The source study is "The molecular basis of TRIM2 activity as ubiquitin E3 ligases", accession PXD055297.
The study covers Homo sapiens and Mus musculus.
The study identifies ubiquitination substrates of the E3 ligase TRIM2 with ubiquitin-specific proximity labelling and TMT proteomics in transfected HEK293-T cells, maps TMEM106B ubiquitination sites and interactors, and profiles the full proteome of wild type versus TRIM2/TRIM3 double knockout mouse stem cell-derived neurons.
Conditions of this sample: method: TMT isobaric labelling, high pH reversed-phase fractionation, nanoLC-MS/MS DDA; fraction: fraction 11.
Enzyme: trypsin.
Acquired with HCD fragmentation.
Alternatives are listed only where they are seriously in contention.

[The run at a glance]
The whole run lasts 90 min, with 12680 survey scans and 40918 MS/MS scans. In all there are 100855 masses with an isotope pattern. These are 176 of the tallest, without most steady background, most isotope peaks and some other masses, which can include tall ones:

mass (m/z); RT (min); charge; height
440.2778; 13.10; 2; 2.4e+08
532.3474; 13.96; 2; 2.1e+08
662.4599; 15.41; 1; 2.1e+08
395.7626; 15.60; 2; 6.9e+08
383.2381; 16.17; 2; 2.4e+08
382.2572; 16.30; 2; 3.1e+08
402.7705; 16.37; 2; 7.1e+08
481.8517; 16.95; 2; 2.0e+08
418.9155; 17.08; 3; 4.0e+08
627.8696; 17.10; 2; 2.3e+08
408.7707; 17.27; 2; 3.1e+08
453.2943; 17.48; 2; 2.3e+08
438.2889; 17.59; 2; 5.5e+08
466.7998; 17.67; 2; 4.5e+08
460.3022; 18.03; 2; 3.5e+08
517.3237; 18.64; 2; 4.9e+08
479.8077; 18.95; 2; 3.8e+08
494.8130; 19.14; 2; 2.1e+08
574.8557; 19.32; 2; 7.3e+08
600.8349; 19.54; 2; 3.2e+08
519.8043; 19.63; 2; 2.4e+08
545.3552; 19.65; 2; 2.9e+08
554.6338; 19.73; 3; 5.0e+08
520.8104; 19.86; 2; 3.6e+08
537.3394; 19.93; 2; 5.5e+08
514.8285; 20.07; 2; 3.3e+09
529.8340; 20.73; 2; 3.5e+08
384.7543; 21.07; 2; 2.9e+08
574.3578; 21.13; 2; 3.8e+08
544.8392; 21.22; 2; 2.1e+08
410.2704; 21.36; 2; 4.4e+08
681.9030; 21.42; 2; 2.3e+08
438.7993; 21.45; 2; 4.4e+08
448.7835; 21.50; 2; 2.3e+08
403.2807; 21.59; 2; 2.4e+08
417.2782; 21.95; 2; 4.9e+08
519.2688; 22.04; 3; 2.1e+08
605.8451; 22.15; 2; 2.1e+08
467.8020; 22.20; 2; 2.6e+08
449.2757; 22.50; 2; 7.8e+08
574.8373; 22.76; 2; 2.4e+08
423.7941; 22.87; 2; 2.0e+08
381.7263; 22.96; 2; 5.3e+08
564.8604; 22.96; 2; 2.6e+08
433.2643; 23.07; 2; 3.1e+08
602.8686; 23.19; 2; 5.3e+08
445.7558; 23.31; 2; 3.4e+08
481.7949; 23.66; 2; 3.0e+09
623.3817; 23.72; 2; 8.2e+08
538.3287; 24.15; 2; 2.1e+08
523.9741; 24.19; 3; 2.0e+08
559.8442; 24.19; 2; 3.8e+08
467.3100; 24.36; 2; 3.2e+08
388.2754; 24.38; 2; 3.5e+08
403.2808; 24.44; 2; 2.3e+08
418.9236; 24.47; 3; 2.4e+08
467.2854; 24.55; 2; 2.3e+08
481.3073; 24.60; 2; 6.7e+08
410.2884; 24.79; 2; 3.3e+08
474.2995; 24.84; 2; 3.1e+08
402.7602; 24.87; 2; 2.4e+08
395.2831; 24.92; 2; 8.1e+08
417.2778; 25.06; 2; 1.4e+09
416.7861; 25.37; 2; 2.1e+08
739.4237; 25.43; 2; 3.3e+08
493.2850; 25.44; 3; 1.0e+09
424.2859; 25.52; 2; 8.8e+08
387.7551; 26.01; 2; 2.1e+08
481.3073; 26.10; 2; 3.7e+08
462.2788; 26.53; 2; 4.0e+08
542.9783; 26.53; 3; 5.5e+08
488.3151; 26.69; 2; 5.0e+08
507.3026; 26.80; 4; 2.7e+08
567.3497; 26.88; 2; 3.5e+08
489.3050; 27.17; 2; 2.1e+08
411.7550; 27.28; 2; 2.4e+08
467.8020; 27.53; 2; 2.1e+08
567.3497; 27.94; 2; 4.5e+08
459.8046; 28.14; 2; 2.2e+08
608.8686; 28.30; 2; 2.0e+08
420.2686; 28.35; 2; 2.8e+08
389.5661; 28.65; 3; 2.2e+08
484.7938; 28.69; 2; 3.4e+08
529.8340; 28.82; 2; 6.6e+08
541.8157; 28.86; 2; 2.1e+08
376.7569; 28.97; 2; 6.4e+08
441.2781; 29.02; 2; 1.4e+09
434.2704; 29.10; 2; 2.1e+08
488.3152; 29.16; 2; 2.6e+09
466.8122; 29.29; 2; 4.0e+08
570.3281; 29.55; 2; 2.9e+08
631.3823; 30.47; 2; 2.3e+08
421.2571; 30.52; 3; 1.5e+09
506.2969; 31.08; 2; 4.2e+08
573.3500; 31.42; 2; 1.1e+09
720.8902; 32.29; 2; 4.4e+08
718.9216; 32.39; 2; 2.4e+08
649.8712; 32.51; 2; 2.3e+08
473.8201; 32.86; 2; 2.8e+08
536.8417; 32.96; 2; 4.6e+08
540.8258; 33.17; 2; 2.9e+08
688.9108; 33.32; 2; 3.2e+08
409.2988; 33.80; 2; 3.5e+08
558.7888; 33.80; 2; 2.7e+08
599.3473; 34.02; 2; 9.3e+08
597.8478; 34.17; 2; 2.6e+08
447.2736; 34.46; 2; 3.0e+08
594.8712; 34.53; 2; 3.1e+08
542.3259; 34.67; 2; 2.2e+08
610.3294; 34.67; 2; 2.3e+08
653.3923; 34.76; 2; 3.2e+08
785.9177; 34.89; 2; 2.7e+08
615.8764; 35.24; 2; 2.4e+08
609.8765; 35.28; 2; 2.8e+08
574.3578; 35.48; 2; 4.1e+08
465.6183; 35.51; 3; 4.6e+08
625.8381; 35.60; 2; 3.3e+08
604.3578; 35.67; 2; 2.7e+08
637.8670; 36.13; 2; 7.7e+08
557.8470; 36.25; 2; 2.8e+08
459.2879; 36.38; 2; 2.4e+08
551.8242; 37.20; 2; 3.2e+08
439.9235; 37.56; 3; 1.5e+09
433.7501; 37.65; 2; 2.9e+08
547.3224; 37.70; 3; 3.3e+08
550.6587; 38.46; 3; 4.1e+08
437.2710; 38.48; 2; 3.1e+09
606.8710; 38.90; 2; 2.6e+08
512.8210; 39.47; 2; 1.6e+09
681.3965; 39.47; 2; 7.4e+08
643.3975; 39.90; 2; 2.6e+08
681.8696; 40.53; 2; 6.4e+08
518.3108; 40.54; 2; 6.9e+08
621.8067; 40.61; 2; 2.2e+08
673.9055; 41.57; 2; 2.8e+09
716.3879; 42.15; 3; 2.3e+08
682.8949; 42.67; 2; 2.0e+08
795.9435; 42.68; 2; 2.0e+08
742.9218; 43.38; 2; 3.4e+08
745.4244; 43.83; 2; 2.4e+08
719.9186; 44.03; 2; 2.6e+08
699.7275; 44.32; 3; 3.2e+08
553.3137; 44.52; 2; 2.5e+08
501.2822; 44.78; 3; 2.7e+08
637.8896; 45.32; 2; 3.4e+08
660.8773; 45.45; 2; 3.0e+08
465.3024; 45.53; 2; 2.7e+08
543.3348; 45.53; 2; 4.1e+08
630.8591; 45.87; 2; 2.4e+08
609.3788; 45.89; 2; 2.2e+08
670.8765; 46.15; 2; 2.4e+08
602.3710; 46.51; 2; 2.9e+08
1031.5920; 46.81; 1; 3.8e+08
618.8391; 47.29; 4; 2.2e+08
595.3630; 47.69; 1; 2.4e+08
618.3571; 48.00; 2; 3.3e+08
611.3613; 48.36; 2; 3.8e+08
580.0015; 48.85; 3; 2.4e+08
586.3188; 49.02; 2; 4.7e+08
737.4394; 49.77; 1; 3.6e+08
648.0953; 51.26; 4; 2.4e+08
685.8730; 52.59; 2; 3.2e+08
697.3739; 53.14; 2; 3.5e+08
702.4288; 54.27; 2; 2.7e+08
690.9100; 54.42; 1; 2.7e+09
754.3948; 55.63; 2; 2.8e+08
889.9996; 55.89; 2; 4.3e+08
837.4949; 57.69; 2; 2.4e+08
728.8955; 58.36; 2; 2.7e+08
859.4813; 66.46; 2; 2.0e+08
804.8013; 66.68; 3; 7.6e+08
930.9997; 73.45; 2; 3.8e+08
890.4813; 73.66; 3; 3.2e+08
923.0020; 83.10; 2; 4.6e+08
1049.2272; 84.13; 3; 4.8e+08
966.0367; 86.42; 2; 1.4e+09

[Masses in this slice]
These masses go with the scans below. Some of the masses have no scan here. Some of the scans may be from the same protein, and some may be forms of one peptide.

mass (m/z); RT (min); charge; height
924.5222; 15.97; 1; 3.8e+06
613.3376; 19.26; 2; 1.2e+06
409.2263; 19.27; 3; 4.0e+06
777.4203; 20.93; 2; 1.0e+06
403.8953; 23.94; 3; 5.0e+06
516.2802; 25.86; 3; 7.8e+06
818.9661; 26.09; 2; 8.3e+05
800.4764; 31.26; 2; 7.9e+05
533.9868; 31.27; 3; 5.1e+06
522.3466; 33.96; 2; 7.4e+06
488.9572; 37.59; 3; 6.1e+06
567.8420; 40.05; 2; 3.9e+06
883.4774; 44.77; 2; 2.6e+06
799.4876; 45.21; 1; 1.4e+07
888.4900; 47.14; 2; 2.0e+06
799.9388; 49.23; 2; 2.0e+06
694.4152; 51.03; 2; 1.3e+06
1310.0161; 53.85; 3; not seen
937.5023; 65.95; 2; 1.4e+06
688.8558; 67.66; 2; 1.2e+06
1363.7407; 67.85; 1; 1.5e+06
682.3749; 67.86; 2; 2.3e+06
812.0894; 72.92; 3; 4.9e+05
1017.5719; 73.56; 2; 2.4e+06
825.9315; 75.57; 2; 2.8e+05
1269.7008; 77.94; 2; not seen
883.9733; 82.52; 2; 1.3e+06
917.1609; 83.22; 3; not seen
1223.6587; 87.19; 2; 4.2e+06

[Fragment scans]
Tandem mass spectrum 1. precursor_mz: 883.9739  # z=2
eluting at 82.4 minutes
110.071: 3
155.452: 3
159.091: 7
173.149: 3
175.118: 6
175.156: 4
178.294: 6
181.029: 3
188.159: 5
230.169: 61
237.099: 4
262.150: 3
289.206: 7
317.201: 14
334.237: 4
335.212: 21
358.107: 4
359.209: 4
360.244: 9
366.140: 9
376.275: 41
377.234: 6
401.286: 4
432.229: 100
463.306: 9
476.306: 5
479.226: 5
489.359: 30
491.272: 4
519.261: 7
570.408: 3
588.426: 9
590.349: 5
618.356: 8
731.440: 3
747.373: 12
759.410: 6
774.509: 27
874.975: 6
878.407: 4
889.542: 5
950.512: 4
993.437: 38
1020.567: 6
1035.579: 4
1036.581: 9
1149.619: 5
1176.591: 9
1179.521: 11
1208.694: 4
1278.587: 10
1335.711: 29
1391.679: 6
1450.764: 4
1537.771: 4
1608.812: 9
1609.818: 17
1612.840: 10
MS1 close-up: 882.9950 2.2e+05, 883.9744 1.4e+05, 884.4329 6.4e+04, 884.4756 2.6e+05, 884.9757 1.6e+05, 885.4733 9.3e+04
Potential peptides:
1. (tmt)-SN(deam)SVEMDWVLK(tmt) | 0.99
Labelled peaks:
mz,ion
432.229,b2
230.169,whole tag
376.275,y1
993.437,b7
489.359,y2
1335.711,y9
774.509,y4
317.201,b1
747.373,b5
1179.521,b8
1278.587,b9
588.426,y3
159.091,immonium W
519.261,b3
289.206,a1
874.975,precursor-H2O++
1020.567,y6
1391.679,b10
1149.619,y7
889.542,y5
878.407,b6
491.272,a3

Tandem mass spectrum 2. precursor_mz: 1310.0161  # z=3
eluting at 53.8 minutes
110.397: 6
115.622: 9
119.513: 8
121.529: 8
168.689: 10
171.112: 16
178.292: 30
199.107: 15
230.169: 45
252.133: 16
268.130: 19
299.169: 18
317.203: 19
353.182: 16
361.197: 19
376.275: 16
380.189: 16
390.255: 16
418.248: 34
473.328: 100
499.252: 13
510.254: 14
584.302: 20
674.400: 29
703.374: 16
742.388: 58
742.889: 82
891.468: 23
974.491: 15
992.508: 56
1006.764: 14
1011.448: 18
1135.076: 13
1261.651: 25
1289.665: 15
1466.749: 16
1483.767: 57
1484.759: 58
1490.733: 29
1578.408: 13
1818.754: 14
Potential peptides:
1. (tmt)-STPSTSTTPTATQPTSLGQLAGQPPGQSNQTSNPK(tmt) as its M+2 isotope | 0.90
Labelled peaks:
mz,ion
473.328,y2
742.889,y12++ 13C
1484.759,y12 13C
742.388,y12++
1483.767,y12
992.508,b8
230.169,whole tag
418.248,b2
674.400,y4
1490.733,b13
1261.651,b11
891.468,b7
584.302,int(PTSLGQ)
317.203,b1
299.169,int(LGQ)
703.374,b5
390.255,a2
252.133,int(PPG)
1466.749,y12-NH3
171.112,int(LG)
376.275,y1
1289.665,y10
974.491,b8-H2O
199.107,int(TP)
499.252,int(PTATQ)

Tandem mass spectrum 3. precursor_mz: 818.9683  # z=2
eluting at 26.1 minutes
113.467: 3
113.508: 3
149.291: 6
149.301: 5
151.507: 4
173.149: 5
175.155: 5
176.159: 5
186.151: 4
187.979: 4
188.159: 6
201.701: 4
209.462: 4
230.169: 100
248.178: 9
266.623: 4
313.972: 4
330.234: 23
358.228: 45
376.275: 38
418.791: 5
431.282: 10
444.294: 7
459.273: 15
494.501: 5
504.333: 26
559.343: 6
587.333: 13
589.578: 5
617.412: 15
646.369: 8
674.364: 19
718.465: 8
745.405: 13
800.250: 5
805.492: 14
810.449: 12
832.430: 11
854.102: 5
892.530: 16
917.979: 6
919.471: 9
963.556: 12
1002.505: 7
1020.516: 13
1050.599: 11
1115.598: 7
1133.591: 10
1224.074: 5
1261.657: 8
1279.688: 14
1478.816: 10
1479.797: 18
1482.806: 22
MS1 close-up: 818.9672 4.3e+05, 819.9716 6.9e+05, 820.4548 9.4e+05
Potential peptides:
1. (tmt)-QTQSASSTLQK(tmt) | 0.99
Labelled peaks:
mz,ion
230.169,whole tag
358.228,b1
376.275,y1
504.333,y2
330.234,a1
674.364,b4
892.530,y6
617.412,y3
459.273,b2
805.492,y5
1279.688,y10
587.333,b3
745.405,b5
1020.516,b8
810.449,precursor-NH3++
963.556,y7
832.430,b6
1050.599,y8
1133.591,b9
431.282,a2
919.471,b7
646.369,a4
718.465,y4
1261.657,b10
1002.505,b8-H2O
1115.598,b9-H2O
559.343,a3

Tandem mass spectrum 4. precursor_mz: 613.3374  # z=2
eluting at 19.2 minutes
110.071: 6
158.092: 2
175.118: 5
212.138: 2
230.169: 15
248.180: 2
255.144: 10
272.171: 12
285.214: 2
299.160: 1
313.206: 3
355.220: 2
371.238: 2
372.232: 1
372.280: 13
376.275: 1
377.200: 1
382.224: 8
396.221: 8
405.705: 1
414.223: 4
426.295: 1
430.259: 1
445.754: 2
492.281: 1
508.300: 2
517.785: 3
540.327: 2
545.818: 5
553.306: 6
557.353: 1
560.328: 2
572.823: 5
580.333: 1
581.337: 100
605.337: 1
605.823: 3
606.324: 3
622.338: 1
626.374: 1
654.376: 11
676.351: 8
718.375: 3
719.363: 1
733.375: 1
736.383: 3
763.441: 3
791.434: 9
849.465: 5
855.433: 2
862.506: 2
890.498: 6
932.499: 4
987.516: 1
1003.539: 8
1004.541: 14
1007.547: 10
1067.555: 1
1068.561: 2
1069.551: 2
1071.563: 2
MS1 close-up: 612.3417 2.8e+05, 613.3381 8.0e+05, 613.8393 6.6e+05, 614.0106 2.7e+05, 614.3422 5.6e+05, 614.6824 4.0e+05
Potential peptides:
1. (tmt)-M(ox)INNHVPR | 0.99
Labelled peaks:
mz,ion
581.337,precursor-CH4SO++
230.169,whole tag
272.171,y2
654.376,b4-CH4SO
255.144,y2-NH3
791.434,b5-CH4SO
890.498,b6-CH4SO
110.071,immonium H
175.118,y1
849.465,y7
736.383,y6
718.375,b4
508.300,y4
855.433,b5
158.092,y1-NH3
371.238,y3
719.363,y6-NH3
377.200,b1
622.338,y5

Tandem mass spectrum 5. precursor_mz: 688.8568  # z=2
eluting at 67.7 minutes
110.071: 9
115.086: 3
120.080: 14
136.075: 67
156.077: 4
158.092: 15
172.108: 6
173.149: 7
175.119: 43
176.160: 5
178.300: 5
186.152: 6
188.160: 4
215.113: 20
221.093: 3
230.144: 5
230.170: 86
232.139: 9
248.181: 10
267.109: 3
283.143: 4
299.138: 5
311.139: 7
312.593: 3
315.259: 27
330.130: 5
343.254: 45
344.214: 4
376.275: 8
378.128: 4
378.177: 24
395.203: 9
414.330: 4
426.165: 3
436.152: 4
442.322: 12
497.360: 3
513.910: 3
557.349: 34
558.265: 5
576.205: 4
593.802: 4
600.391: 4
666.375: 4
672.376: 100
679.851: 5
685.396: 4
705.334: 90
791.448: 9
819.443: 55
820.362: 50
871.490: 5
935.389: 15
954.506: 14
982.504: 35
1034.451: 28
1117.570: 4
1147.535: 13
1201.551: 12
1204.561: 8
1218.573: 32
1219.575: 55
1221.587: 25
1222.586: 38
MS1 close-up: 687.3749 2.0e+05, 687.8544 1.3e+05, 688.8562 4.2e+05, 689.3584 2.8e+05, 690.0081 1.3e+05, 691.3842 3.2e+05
Potential peptides:
1. (tmt)-LVDDFYYGR | 0.99
Labelled peaks:
mz,ion
672.376,b4
705.334,y5
230.170,whole tag
136.075,immonium Y
819.443,b5
820.362,y6
343.254,b1
175.119,y1
982.504,b6
557.349,b3
1034.451,y8
315.259,a1
378.177,y3-NH3
215.113,y2-NH3
158.092,y1-NH3
935.389,y7
954.506,a6
120.080,immonium F
442.322,b2
791.448,a5
232.139,y2
395.203,y3
311.139,int(FY)
558.265,y4
679.851,precursor-H2O++
330.130,int(VDD)
283.143,int(FY-CO)
378.128,int(DDF)
414.330,a2
426.165,int(DFY)
221.093,int(YG)

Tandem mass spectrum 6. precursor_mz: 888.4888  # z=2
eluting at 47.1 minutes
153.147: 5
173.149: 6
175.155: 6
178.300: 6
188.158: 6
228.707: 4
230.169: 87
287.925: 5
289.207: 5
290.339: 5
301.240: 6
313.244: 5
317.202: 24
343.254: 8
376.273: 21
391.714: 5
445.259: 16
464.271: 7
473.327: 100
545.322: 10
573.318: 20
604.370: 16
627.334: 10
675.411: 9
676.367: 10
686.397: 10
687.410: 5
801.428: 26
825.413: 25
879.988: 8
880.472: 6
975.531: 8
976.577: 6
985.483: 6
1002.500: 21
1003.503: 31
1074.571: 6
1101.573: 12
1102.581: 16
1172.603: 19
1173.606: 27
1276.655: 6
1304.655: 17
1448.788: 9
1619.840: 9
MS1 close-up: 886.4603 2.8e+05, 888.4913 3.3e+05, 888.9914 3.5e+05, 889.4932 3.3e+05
Potential peptides:
1. (tmt)-SQQLDSNVAMPK(tmt) | 0.99
Labelled peaks:
mz,ion
473.327,y2
230.169,whole tag
1173.606,b9 13C
801.428,b5
317.202,b1
1002.500,b7
376.273,y1
573.318,b3
1172.603,b9
445.259,b2
604.370,y3
1101.573,b8
686.397,b4
545.322,a3
675.411,y4
975.531,y7
879.988,precursor-NH3++
985.483,b7-NH3
289.207,a1

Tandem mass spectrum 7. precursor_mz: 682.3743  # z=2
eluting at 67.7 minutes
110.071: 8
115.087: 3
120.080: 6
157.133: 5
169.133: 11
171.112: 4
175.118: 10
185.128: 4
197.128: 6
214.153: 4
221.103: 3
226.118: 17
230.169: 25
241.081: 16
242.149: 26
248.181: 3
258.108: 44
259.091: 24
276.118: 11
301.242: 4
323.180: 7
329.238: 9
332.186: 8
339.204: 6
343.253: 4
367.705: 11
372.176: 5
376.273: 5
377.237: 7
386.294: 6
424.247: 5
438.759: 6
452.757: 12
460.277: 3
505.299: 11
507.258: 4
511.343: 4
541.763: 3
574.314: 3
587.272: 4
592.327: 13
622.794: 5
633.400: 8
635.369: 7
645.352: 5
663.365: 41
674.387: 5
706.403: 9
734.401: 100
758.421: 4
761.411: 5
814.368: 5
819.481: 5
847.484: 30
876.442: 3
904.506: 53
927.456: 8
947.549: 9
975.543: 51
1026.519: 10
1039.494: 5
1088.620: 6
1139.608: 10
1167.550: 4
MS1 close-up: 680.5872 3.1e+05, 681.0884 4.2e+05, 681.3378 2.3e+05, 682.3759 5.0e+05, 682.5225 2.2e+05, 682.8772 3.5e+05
Potential peptides:
1. (tmt)-FQSAAIGALQE | 0.99
Labelled peaks:
mz,ion
734.401,b5
904.506,b7
975.543,b8
258.108,y2-H2O
663.365,b4
847.484,b6
242.149,int(LQ)
230.169,whole tag
259.091,y2-NH3
592.327,b3
505.299,b2
276.118,y2
947.549,a8
706.403,a5
377.237,b1
635.369,a4
1088.620,b9
120.080,immonium F
157.133,int(AI-CO)
645.352,b4-H2O
372.176,y3-NH3
185.128,int(AI)
171.112,int(IG)
214.153,int(LQ-CO)
574.314,b3-H2O

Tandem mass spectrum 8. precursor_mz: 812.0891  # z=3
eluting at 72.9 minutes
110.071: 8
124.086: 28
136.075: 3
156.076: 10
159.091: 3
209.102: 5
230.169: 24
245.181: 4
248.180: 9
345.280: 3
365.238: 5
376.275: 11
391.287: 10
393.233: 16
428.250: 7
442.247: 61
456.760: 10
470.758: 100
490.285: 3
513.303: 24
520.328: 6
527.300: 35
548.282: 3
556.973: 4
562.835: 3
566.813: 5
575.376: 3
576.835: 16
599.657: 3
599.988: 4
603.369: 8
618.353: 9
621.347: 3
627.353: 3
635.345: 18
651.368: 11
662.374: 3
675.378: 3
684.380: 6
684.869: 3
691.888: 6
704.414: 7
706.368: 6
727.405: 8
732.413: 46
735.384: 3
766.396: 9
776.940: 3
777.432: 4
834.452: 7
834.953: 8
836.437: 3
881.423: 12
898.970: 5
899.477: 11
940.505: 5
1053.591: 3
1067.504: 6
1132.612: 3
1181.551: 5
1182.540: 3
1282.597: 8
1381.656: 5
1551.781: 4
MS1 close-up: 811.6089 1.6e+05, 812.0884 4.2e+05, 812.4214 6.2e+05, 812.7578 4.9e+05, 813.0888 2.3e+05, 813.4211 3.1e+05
Potential peptides: unassigned

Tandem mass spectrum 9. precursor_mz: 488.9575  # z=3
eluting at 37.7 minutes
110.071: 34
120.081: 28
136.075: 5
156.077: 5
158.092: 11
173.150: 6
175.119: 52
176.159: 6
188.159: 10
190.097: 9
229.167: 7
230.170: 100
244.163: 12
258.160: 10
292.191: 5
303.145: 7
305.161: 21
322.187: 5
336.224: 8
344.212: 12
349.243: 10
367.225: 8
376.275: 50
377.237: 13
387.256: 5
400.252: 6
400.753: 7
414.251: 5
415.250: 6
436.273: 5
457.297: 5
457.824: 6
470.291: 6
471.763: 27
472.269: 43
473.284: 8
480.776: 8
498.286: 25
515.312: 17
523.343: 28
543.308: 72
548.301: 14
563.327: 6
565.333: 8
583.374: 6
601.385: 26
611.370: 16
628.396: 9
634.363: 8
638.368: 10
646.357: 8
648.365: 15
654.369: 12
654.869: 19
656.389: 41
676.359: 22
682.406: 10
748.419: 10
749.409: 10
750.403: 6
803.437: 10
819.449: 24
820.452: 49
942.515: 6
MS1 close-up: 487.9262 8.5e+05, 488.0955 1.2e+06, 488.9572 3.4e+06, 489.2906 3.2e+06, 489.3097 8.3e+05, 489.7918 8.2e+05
Potential peptides:
1. (tmt)-REIAQDFK(tmt) | 0.98
Labelled peaks:
mz,ion
230.170,whole tag
376.275,y1
523.343,y2
120.081,immonium F
471.763,b6++
498.286,b2-NH3
819.449,y5-H2O
515.312,b2
611.370,b3-NH3
258.160,b2++
638.368,y3
682.406,b4-NH3
748.419,y4-H2O
628.396,b3
942.515,b6
414.251,b5++

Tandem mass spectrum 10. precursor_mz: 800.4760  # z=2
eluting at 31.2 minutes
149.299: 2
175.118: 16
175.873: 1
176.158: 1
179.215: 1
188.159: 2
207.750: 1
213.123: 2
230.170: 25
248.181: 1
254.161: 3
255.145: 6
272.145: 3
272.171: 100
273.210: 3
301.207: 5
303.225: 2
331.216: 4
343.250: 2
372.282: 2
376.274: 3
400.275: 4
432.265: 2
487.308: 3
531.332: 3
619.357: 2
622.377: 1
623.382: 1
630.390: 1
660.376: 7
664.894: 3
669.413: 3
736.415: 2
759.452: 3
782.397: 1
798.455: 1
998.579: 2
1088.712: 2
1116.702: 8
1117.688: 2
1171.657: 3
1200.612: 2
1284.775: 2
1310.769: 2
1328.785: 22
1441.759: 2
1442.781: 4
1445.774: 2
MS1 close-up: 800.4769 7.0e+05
Potential peptides:
1. (tmt)-TTVEVK(tmt)PDPR | 0.99
Labelled peaks:
mz,ion
272.171,y2
230.170,whole tag
1328.785,b8
175.118,y1
1116.702,b6
660.376,b4
255.145,y2-NH3
331.216,b1
669.413,int(VK(tmt)PD)
759.452,b5
664.894,b8++
254.161,y2-H2O
531.332,b3
1088.712,a6
432.265,b2
1310.769,b8-H2O
303.225,a1

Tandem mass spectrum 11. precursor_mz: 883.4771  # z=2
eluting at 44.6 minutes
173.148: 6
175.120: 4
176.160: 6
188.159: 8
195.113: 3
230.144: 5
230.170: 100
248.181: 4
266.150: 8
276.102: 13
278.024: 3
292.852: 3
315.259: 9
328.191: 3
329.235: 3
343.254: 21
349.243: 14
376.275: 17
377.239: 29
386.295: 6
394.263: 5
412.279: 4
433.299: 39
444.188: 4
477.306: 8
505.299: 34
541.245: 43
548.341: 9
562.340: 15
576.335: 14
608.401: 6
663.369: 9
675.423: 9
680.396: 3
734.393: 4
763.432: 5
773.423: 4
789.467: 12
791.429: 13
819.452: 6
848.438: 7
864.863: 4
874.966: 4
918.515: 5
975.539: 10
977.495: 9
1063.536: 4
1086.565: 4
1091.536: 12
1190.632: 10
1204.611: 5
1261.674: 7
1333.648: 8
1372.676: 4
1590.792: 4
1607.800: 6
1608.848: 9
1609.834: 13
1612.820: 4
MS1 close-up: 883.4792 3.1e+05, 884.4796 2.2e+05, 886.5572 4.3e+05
Potential peptides:
1. (tmt)-FQASQGENLEGK(tmt) | 0.99
Labelled peaks:
mz,ion
230.170,whole tag
433.299,y2
505.299,b2
377.239,b1
376.275,y1
562.340,y3
349.243,a1
576.335,b3
791.429,b5
789.467,y5
1091.536,b8
1190.632,y9
975.539,y7
548.341,a3
675.423,y4
977.495,b7
663.369,b4
477.306,a2
1333.648,b10
848.438,b6
1261.674,y10
1204.611,b9
918.515,y6
763.432,a5
874.966,precursor-NH3++
773.423,b5-H2O
1063.536,a8
1372.676,b11-H2O
1086.565,y8-NH3

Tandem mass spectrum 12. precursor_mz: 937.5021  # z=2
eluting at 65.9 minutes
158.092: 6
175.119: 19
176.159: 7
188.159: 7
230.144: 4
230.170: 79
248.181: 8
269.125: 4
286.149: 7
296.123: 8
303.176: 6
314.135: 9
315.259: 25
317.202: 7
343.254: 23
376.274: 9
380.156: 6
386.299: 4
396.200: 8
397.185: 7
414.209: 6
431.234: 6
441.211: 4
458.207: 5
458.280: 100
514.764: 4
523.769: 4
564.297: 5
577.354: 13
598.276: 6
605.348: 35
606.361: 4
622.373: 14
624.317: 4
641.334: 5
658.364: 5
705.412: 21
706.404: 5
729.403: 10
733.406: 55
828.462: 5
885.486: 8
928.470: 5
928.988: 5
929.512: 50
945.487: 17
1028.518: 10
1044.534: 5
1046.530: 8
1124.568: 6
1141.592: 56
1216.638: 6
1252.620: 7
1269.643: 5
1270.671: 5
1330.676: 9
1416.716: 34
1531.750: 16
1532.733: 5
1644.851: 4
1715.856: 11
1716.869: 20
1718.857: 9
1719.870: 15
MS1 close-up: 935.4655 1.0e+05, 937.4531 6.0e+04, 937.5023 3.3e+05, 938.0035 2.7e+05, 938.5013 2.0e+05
Potential peptides:
1. (tmt)-LDFQPDTVANIQQR | 0.99
Labelled peaks:
mz,ion
458.280,b2
230.170,whole tag
1141.592,y10
733.406,b4
929.512,y8
605.348,b3
1416.716,y12
315.259,a1
343.254,b1
705.412,a4
175.119,y1
945.487,b6
1531.750,y13
577.354,a3
729.403,y6
1028.518,b7-H2O
314.135,int(PDT)
1330.676,b10
296.123,int(PDT-H2O)
1046.530,b7
1252.620,y11-NH3
286.149,y2-NH3
158.092,y1-NH3
1216.638,b9
303.176,y2
1124.568,y10-NH3
431.234,y3
414.209,y3-NH3
928.470,b6-NH3
828.462,y7
641.334,y5-NH3
1269.643,y11
658.364,y5
1044.534,y9
928.988,precursor-NH3++

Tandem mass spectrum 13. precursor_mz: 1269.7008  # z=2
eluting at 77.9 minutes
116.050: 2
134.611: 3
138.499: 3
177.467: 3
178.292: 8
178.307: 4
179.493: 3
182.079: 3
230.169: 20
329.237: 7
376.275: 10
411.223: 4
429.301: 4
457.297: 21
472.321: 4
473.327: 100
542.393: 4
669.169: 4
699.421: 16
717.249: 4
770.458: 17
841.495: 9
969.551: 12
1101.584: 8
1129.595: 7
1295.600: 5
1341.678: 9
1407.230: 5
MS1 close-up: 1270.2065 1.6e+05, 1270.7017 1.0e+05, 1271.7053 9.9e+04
Potential peptides:
1. (tmt)-VQIEAAQC(cam)PDVVVAQIDPK(tmt) | 0.99
Labelled peaks:
mz,ion
473.327,y2
457.297,b2
230.169,whole tag
770.458,b5
699.421,b4
969.551,b7
376.275,y1
841.495,b6
1101.584,a8
329.237,b1
1129.595,b8
411.223,int(PDVV)
429.301,a2

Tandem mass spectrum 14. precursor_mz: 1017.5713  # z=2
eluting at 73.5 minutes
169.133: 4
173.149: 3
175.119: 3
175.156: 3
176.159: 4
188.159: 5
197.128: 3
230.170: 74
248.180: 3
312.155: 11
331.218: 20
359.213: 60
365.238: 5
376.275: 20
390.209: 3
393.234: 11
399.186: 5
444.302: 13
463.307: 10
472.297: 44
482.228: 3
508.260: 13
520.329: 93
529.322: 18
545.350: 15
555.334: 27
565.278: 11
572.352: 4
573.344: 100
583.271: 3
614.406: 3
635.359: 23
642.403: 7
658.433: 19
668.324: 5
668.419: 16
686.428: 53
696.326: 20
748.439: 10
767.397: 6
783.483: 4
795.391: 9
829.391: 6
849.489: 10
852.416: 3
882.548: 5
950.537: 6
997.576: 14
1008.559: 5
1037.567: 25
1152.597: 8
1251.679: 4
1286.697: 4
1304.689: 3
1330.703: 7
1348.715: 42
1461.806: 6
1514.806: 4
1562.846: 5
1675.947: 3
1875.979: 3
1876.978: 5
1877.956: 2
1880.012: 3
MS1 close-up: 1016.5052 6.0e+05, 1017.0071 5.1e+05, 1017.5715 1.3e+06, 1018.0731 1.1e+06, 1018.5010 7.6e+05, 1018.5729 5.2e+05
Potential peptides:
1. (tmt)-ELTLPVDSTTLDGSK(tmt) | 0.99
Labelled peaks:
mz,ion
573.344,b3
520.329,y3
230.170,whole tag
359.213,b1
686.428,b4
472.297,b2
1348.715,y11
555.334,b3-H2O
1037.567,y8
635.359,y4
376.275,y1
331.218,a1
658.433,a4
668.419,b4-H2O
545.350,a3
997.576,b7
444.302,a2
312.155,int(PVD)
463.307,y2
748.439,y5
849.489,y6
1152.597,y9
1330.703,y11-H2O
1461.806,y12
950.537,y7
882.548,b6
1008.559,precursor-H2O++
1562.846,y13
399.186,int(PVDS)
783.483,b5
1514.806,b12
169.133,int(PV-CO)
1286.697,b10
197.128,int(PV)

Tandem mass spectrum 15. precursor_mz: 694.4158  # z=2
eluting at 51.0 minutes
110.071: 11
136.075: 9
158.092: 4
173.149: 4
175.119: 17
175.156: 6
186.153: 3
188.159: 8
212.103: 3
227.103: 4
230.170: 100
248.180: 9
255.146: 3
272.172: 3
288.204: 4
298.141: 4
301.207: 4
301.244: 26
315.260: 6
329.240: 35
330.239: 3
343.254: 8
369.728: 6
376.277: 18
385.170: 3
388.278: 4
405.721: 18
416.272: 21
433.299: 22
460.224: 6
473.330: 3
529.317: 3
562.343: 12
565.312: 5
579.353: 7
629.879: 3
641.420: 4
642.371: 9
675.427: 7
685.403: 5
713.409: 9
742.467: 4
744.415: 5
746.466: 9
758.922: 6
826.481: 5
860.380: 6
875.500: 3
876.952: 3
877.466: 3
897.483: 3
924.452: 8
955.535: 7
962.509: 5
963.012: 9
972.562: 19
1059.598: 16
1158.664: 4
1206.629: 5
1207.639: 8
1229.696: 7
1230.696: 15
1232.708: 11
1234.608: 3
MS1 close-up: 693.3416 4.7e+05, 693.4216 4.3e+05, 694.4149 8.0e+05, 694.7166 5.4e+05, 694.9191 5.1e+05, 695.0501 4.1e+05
Potential peptides:
1. (tmt)-VSPEALEGK(tmt) | 0.99
Labelled peaks:
mz,ion
230.170,whole tag
329.240,b1
301.244,a1
433.299,y2
416.272,b2
972.562,y7
376.277,y1
1059.598,y8
562.343,y3
713.409,b5
746.466,y5
642.371,b4
675.427,y4
955.535,b7
388.278,a2
298.141,int(PEA)
875.500,y6

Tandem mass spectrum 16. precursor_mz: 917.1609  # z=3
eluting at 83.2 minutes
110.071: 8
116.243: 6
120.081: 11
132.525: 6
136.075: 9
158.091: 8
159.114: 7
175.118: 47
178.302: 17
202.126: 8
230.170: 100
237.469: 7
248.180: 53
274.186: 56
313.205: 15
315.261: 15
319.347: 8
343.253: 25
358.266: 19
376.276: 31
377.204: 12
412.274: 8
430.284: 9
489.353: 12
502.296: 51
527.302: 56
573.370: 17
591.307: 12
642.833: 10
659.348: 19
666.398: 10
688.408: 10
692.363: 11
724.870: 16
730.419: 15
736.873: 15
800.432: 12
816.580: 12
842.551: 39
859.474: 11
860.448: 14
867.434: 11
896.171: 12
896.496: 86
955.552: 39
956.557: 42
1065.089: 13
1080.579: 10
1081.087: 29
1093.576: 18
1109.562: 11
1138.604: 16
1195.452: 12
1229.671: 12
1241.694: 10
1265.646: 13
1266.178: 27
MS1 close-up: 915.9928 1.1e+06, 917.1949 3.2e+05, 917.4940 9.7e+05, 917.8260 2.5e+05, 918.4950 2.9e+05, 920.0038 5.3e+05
Potential peptides: not identified

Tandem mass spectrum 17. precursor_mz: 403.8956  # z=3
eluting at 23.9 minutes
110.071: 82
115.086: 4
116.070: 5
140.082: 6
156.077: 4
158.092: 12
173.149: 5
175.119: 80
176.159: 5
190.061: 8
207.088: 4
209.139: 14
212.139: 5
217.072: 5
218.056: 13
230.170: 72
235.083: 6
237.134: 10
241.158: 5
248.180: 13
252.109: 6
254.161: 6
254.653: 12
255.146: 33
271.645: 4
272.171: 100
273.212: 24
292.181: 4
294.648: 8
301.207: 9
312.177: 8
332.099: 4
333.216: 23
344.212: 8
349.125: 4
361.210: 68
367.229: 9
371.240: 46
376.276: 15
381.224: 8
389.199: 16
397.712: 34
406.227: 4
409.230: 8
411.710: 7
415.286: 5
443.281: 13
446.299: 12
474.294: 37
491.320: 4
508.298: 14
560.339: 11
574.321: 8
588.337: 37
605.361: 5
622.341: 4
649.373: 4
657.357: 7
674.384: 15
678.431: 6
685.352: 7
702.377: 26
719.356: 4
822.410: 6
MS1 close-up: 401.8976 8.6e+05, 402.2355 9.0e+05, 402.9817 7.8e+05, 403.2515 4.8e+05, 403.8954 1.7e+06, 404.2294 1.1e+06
Compared with scan 4, the neutral mass is about 16.00 Da lighter. Shared peaks include scan 4's y1, y2, y3, y4 and y5. Shifted by that mass: scan 4's b1 to 361.210, b4 to 702.377.
Potential peptides:
1. (tmt)-MINNHVPR | 0.99
Labelled peaks:
mz,ion
272.171,y2
110.071,immonium H
175.119,y1
230.170,whole tag
361.210,b1
371.240,y3
588.337,b3
474.294,b2
255.146,y2-NH3
702.377,b4
333.216,a1
674.384,a4
508.298,y4
209.139,int(HV-CO)
254.653,y4++
446.299,a2
158.092,y1-NH3
560.339,a3
237.134,int(HV)
411.710,b5-NH3++
685.352,b4-NH3
822.410,b5-NH3
254.161,y2-H2O
252.109,int(NH)
622.341,y5
719.356,y6-NH3

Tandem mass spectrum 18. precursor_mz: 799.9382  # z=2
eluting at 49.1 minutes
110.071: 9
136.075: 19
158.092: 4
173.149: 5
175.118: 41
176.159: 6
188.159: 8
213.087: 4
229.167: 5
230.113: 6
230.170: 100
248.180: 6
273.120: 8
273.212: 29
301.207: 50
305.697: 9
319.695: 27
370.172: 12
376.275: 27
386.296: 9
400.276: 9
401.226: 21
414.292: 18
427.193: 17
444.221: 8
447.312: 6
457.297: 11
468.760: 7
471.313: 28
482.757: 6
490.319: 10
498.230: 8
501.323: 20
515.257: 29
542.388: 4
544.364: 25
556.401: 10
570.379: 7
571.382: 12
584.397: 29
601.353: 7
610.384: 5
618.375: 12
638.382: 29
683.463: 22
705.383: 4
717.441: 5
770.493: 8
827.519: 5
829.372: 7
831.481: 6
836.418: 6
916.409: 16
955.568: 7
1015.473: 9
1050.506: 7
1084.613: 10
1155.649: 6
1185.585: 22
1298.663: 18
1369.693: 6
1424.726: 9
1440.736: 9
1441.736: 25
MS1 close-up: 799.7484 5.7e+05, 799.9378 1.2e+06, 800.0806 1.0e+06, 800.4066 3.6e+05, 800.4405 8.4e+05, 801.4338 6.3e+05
Potential peptides:
1. (tmt)-ALGLVSGQEAGPDR | 0.99
Labelled peaks:
mz,ion
230.170,whole tag
301.207,b1
175.118,y1
584.397,b4
515.257,y5
273.212,a1
471.313,b3
1185.585,y12
683.463,b5
1298.663,y13
414.292,b2
427.193,y4-NH3
916.409,y9
370.172,y3-NH3
1084.613,b9
556.401,a4
386.296,a2
1015.473,y10
498.230,y5-NH3
273.120,y2-NH3
770.493,b6
444.221,y4
829.372,y8
955.568,b8
1155.649,b10
827.519,b7
213.087,int(PD)
158.092,y1-NH3

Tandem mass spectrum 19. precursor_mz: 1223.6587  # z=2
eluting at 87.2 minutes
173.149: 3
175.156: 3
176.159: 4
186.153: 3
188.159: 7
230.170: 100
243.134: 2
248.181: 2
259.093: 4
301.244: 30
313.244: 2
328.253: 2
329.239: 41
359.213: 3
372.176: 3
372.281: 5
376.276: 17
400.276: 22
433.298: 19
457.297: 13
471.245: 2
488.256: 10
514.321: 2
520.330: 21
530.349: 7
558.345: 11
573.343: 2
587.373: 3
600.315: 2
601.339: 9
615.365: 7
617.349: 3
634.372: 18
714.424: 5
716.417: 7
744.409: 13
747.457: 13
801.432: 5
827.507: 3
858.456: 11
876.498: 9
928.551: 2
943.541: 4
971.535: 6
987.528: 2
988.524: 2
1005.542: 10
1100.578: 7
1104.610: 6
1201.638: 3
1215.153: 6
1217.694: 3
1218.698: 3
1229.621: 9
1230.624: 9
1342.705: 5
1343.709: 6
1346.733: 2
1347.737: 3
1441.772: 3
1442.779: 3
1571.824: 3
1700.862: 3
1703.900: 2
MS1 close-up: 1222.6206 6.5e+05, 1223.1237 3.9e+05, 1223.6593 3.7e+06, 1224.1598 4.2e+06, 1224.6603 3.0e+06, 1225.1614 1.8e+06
Potential peptides:
1. (tmt)-VAGTGEGGLEELVEELNSGK(tmt) | 0.99
Labelled peaks:
mz,ion
230.170,whole tag
329.239,b1
301.244,a1
400.276,b2
520.330,y3
433.298,y2
634.372,y4
376.276,y1
457.297,b3
744.409,b6
747.457,y5
558.345,b4
858.456,b8
1005.542,y7
876.498,y6
1230.624,b11 13C
1229.621,b11
1100.578,b10
530.349,a4
716.417,a6
615.365,b5
971.535,b9
1343.709,b12 13C
1215.153,precursor-NH3++
1104.610,y8
801.432,b7
372.281,a2
1342.705,b12
259.093,int(EE)
943.541,a9
587.373,a5
1442.779,b13 13C
1218.698,y9 13C
617.349,y4-NH3
1217.694,y9
1571.824,y12-NH3
1441.772,b13
372.176,int(LEE)
1347.737,y10 13C
988.524,y7-NH3
1346.733,y10
243.134,int(LE)
987.528,y7-H2O
471.245,int(EELV)

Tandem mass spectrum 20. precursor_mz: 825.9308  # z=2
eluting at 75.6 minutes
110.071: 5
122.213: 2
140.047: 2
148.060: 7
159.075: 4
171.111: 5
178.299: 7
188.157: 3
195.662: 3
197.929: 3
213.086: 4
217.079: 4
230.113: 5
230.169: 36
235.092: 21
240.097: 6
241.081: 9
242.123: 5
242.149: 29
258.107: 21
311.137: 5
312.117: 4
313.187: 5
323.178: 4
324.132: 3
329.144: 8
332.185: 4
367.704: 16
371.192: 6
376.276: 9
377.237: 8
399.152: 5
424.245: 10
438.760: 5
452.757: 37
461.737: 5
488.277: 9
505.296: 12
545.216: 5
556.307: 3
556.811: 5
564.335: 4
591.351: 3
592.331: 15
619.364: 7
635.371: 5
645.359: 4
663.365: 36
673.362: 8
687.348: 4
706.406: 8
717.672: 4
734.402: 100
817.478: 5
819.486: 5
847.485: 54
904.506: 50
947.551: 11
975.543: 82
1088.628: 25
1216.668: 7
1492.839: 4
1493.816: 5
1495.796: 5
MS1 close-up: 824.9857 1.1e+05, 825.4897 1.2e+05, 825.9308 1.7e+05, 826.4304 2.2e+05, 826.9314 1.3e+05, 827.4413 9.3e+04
Relative to scan 7, this peptide measures about 287.11 Da heavier. Shared peaks include that scan's b2, b3, b4, b5, b6, b7, b8 and b9.
Potential peptides:
1. (tmt)-FQSAAIGALQEASE | 0.99
Labelled peaks:
mz,ion
734.402,b5
975.543,b8
847.485,b6
904.506,b7
230.169,whole tag
663.365,b4
242.149,int(LQ)
1088.628,b9
258.107,int(QE)
235.092,y2
592.331,b3
505.296,b2
947.551,a8
706.406,a5
329.144,int(QEA)
377.237,b1
148.060,y1
371.192,int(LQE)
240.097,int(QE-H2O)
545.216,y5-H2O
311.137,int(QEA-H2O)
230.113,int(SAA)
819.486,a6
313.187,int(ALQ)
635.371,a4
171.111,int(IG)
645.359,b4-H2O
217.079,y2-H2O
564.335,a3
159.075,int(SA)

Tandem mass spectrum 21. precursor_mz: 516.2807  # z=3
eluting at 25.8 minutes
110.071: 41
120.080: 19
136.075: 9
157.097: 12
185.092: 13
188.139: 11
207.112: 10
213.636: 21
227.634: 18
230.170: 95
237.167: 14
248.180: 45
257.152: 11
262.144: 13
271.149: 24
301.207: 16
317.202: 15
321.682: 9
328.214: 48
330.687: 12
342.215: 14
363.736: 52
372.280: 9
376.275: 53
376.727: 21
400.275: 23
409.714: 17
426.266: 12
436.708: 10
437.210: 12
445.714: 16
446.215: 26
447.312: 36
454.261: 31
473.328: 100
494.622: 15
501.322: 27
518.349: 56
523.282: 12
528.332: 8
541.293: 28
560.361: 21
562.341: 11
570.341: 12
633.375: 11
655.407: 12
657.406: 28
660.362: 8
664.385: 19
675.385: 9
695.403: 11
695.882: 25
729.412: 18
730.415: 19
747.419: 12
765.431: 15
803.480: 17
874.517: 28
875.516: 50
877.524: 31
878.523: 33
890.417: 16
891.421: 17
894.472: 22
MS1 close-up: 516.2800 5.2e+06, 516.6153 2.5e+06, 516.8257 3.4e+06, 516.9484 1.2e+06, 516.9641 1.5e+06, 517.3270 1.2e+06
Potential peptides:
1. (tmt)-SHSFSDPSPK(tmt) | 0.99
Labelled peaks:
mz,ion
473.328,y2
230.170,whole tag
376.275,y1
110.071,immonium H
454.261,b2
541.293,b3
657.406,y4
271.149,b3++
560.361,y3
120.080,immonium F
227.634,b2++
891.421,b6 13C
445.714,b6++
890.417,b6
317.202,b1
237.167,y2++
262.144,b3-H2O++
426.266,a2
523.282,b3-H2O
436.708,b6-H2O++

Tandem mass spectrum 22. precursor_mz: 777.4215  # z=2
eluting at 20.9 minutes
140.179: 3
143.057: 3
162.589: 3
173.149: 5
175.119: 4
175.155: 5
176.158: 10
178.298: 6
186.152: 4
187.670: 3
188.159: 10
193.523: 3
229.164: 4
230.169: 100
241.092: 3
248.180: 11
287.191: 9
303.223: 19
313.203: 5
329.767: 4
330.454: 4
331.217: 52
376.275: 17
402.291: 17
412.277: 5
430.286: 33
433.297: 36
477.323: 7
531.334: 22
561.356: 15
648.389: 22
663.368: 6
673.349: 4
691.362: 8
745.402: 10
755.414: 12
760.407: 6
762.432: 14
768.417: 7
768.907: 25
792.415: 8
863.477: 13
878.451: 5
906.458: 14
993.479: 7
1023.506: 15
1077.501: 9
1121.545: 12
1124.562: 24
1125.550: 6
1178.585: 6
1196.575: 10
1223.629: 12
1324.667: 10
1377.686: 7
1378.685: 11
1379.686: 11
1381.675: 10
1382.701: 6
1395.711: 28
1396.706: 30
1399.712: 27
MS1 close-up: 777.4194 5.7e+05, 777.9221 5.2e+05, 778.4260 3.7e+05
Potential peptides:
1. (tmt)-TVTC(cam)TNSQGK(tmt) | 0.99
Labelled peaks:
mz,ion
230.169,whole tag
331.217,b1
433.297,y2
430.286,b2
768.907,precursor-NH3++
1124.562,y8
531.334,b3
648.389,y4
303.223,a1
402.291,a2
376.275,y1
561.356,y3
1023.506,y7
762.432,y5
906.458,b6
863.477,y6
1223.629,y9
1121.545,b8
745.402,y5-NH3
792.415,b5
691.362,b4
993.479,b7
768.417,precursor-H2O++
663.368,a4
412.277,b2-H2O
673.349,b4-H2O

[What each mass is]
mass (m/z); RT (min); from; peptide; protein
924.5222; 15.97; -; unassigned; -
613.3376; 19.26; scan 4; (tmt)-M(ox)INNHVPR; Pogz
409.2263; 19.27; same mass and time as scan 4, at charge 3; (tmt)-M(ox)INNHVPR; Pogz
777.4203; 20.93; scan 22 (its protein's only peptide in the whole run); (tmt)-TVTC(cam)TNSQGK(tmt); Adamts17 (rests on one peptide)
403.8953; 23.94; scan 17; (tmt)-MINNHVPR; Pogz
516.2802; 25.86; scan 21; (tmt)-SHSFSDPSPK(tmt); Map4k4
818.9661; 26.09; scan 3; (tmt)-QTQSASSTLQK(tmt); Map4k4
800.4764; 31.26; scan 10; (tmt)-TTVEVK(tmt)PDPR; Kiaa0319l
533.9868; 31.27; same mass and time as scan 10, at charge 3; (tmt)-TTVEVK(tmt)PDPR; Kiaa0319l
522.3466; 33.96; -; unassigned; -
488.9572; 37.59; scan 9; (tmt)-REIAQDFK(tmt); H3-3a (or a close relative)
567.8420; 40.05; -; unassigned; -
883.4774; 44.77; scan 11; (tmt)-FQASQGENLEGK(tmt); Pogz
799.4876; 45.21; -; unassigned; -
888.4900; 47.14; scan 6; (tmt)-SQQLDSNVAMPK(tmt); Gemin2
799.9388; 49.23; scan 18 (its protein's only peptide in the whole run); (tmt)-ALGLVSGQEAGPDR; Kdm5c (rests on one peptide)
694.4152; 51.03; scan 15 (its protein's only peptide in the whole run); (tmt)-VSPEALEGK(tmt); Ercc5 (rests on one peptide)
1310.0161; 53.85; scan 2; (tmt)-STPSTSTTPTATQPTSLGQLAGQPPGQSNQTSNPK(tmt) as its M+2 isotope; Pogz
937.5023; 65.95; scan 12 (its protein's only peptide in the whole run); (tmt)-LDFQPDTVANIQQR; Kiaa1549 (rests on one peptide)
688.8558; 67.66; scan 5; (tmt)-LVDDFYYGR; Pogz
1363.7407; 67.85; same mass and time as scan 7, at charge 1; (tmt)-FQSAAIGALQE; H3-3a (or a close relative)
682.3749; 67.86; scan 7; (tmt)-FQSAAIGALQE; H3-3a (or a close relative)
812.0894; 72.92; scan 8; unassigned; -
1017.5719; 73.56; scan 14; (tmt)-ELTLPVDSTTLDGSK(tmt); Kiaa0319l
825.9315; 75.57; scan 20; (tmt)-FQSAAIGALQEASE; H3-3a (or a close relative)
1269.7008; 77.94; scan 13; (tmt)-VQIEAAQC(cam)PDVVVAQIDPK(tmt); Gemin2
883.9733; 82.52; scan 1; (tmt)-SN(deam)SVEMDWVLK(tmt); Hnrnph2
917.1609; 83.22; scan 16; unassigned; -
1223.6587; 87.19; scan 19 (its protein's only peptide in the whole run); (tmt)-VAGTGEGGLEELVEELNSGK(tmt); Dbnl (rests on one peptide)

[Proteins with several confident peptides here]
- Scans 2, 4, 5, 11 and 17: 4 peptides of Pogo transposable element with ZNF domain (Pogz, Q8BZH4). These scans cover residues 251-285, 465-473, 786-793 and 1006-1017 of its 1409 residues.
- Scans 3 and 21: 2 peptides of Mitogen-activated protein kinase kinase kinase kinase 4 (Map4k4, P97820). These scans cover residues 554-563 and 833-843 of its 1233 residues.
- Scans 6 and 13: 2 peptides of Gem-associated protein 2 (Gemin2, Q9CQQ4). These scans cover residues 45-63 and 115-126 of its 269 residues.
- Scans 7, 9 and 20: 3 peptides of Histone H3.3 (H3-3a, P84244). These scans cover residues 73-80 and 85-98 of its 136 residues. Each could also come from a close relative.
- Scans 10 and 14: 2 peptides of Dyslexia-associated protein KIAA0319-like protein (Kiaa0319l, Q8K135). These scans cover residues 607-621 and 777-786 of its 1048 residues.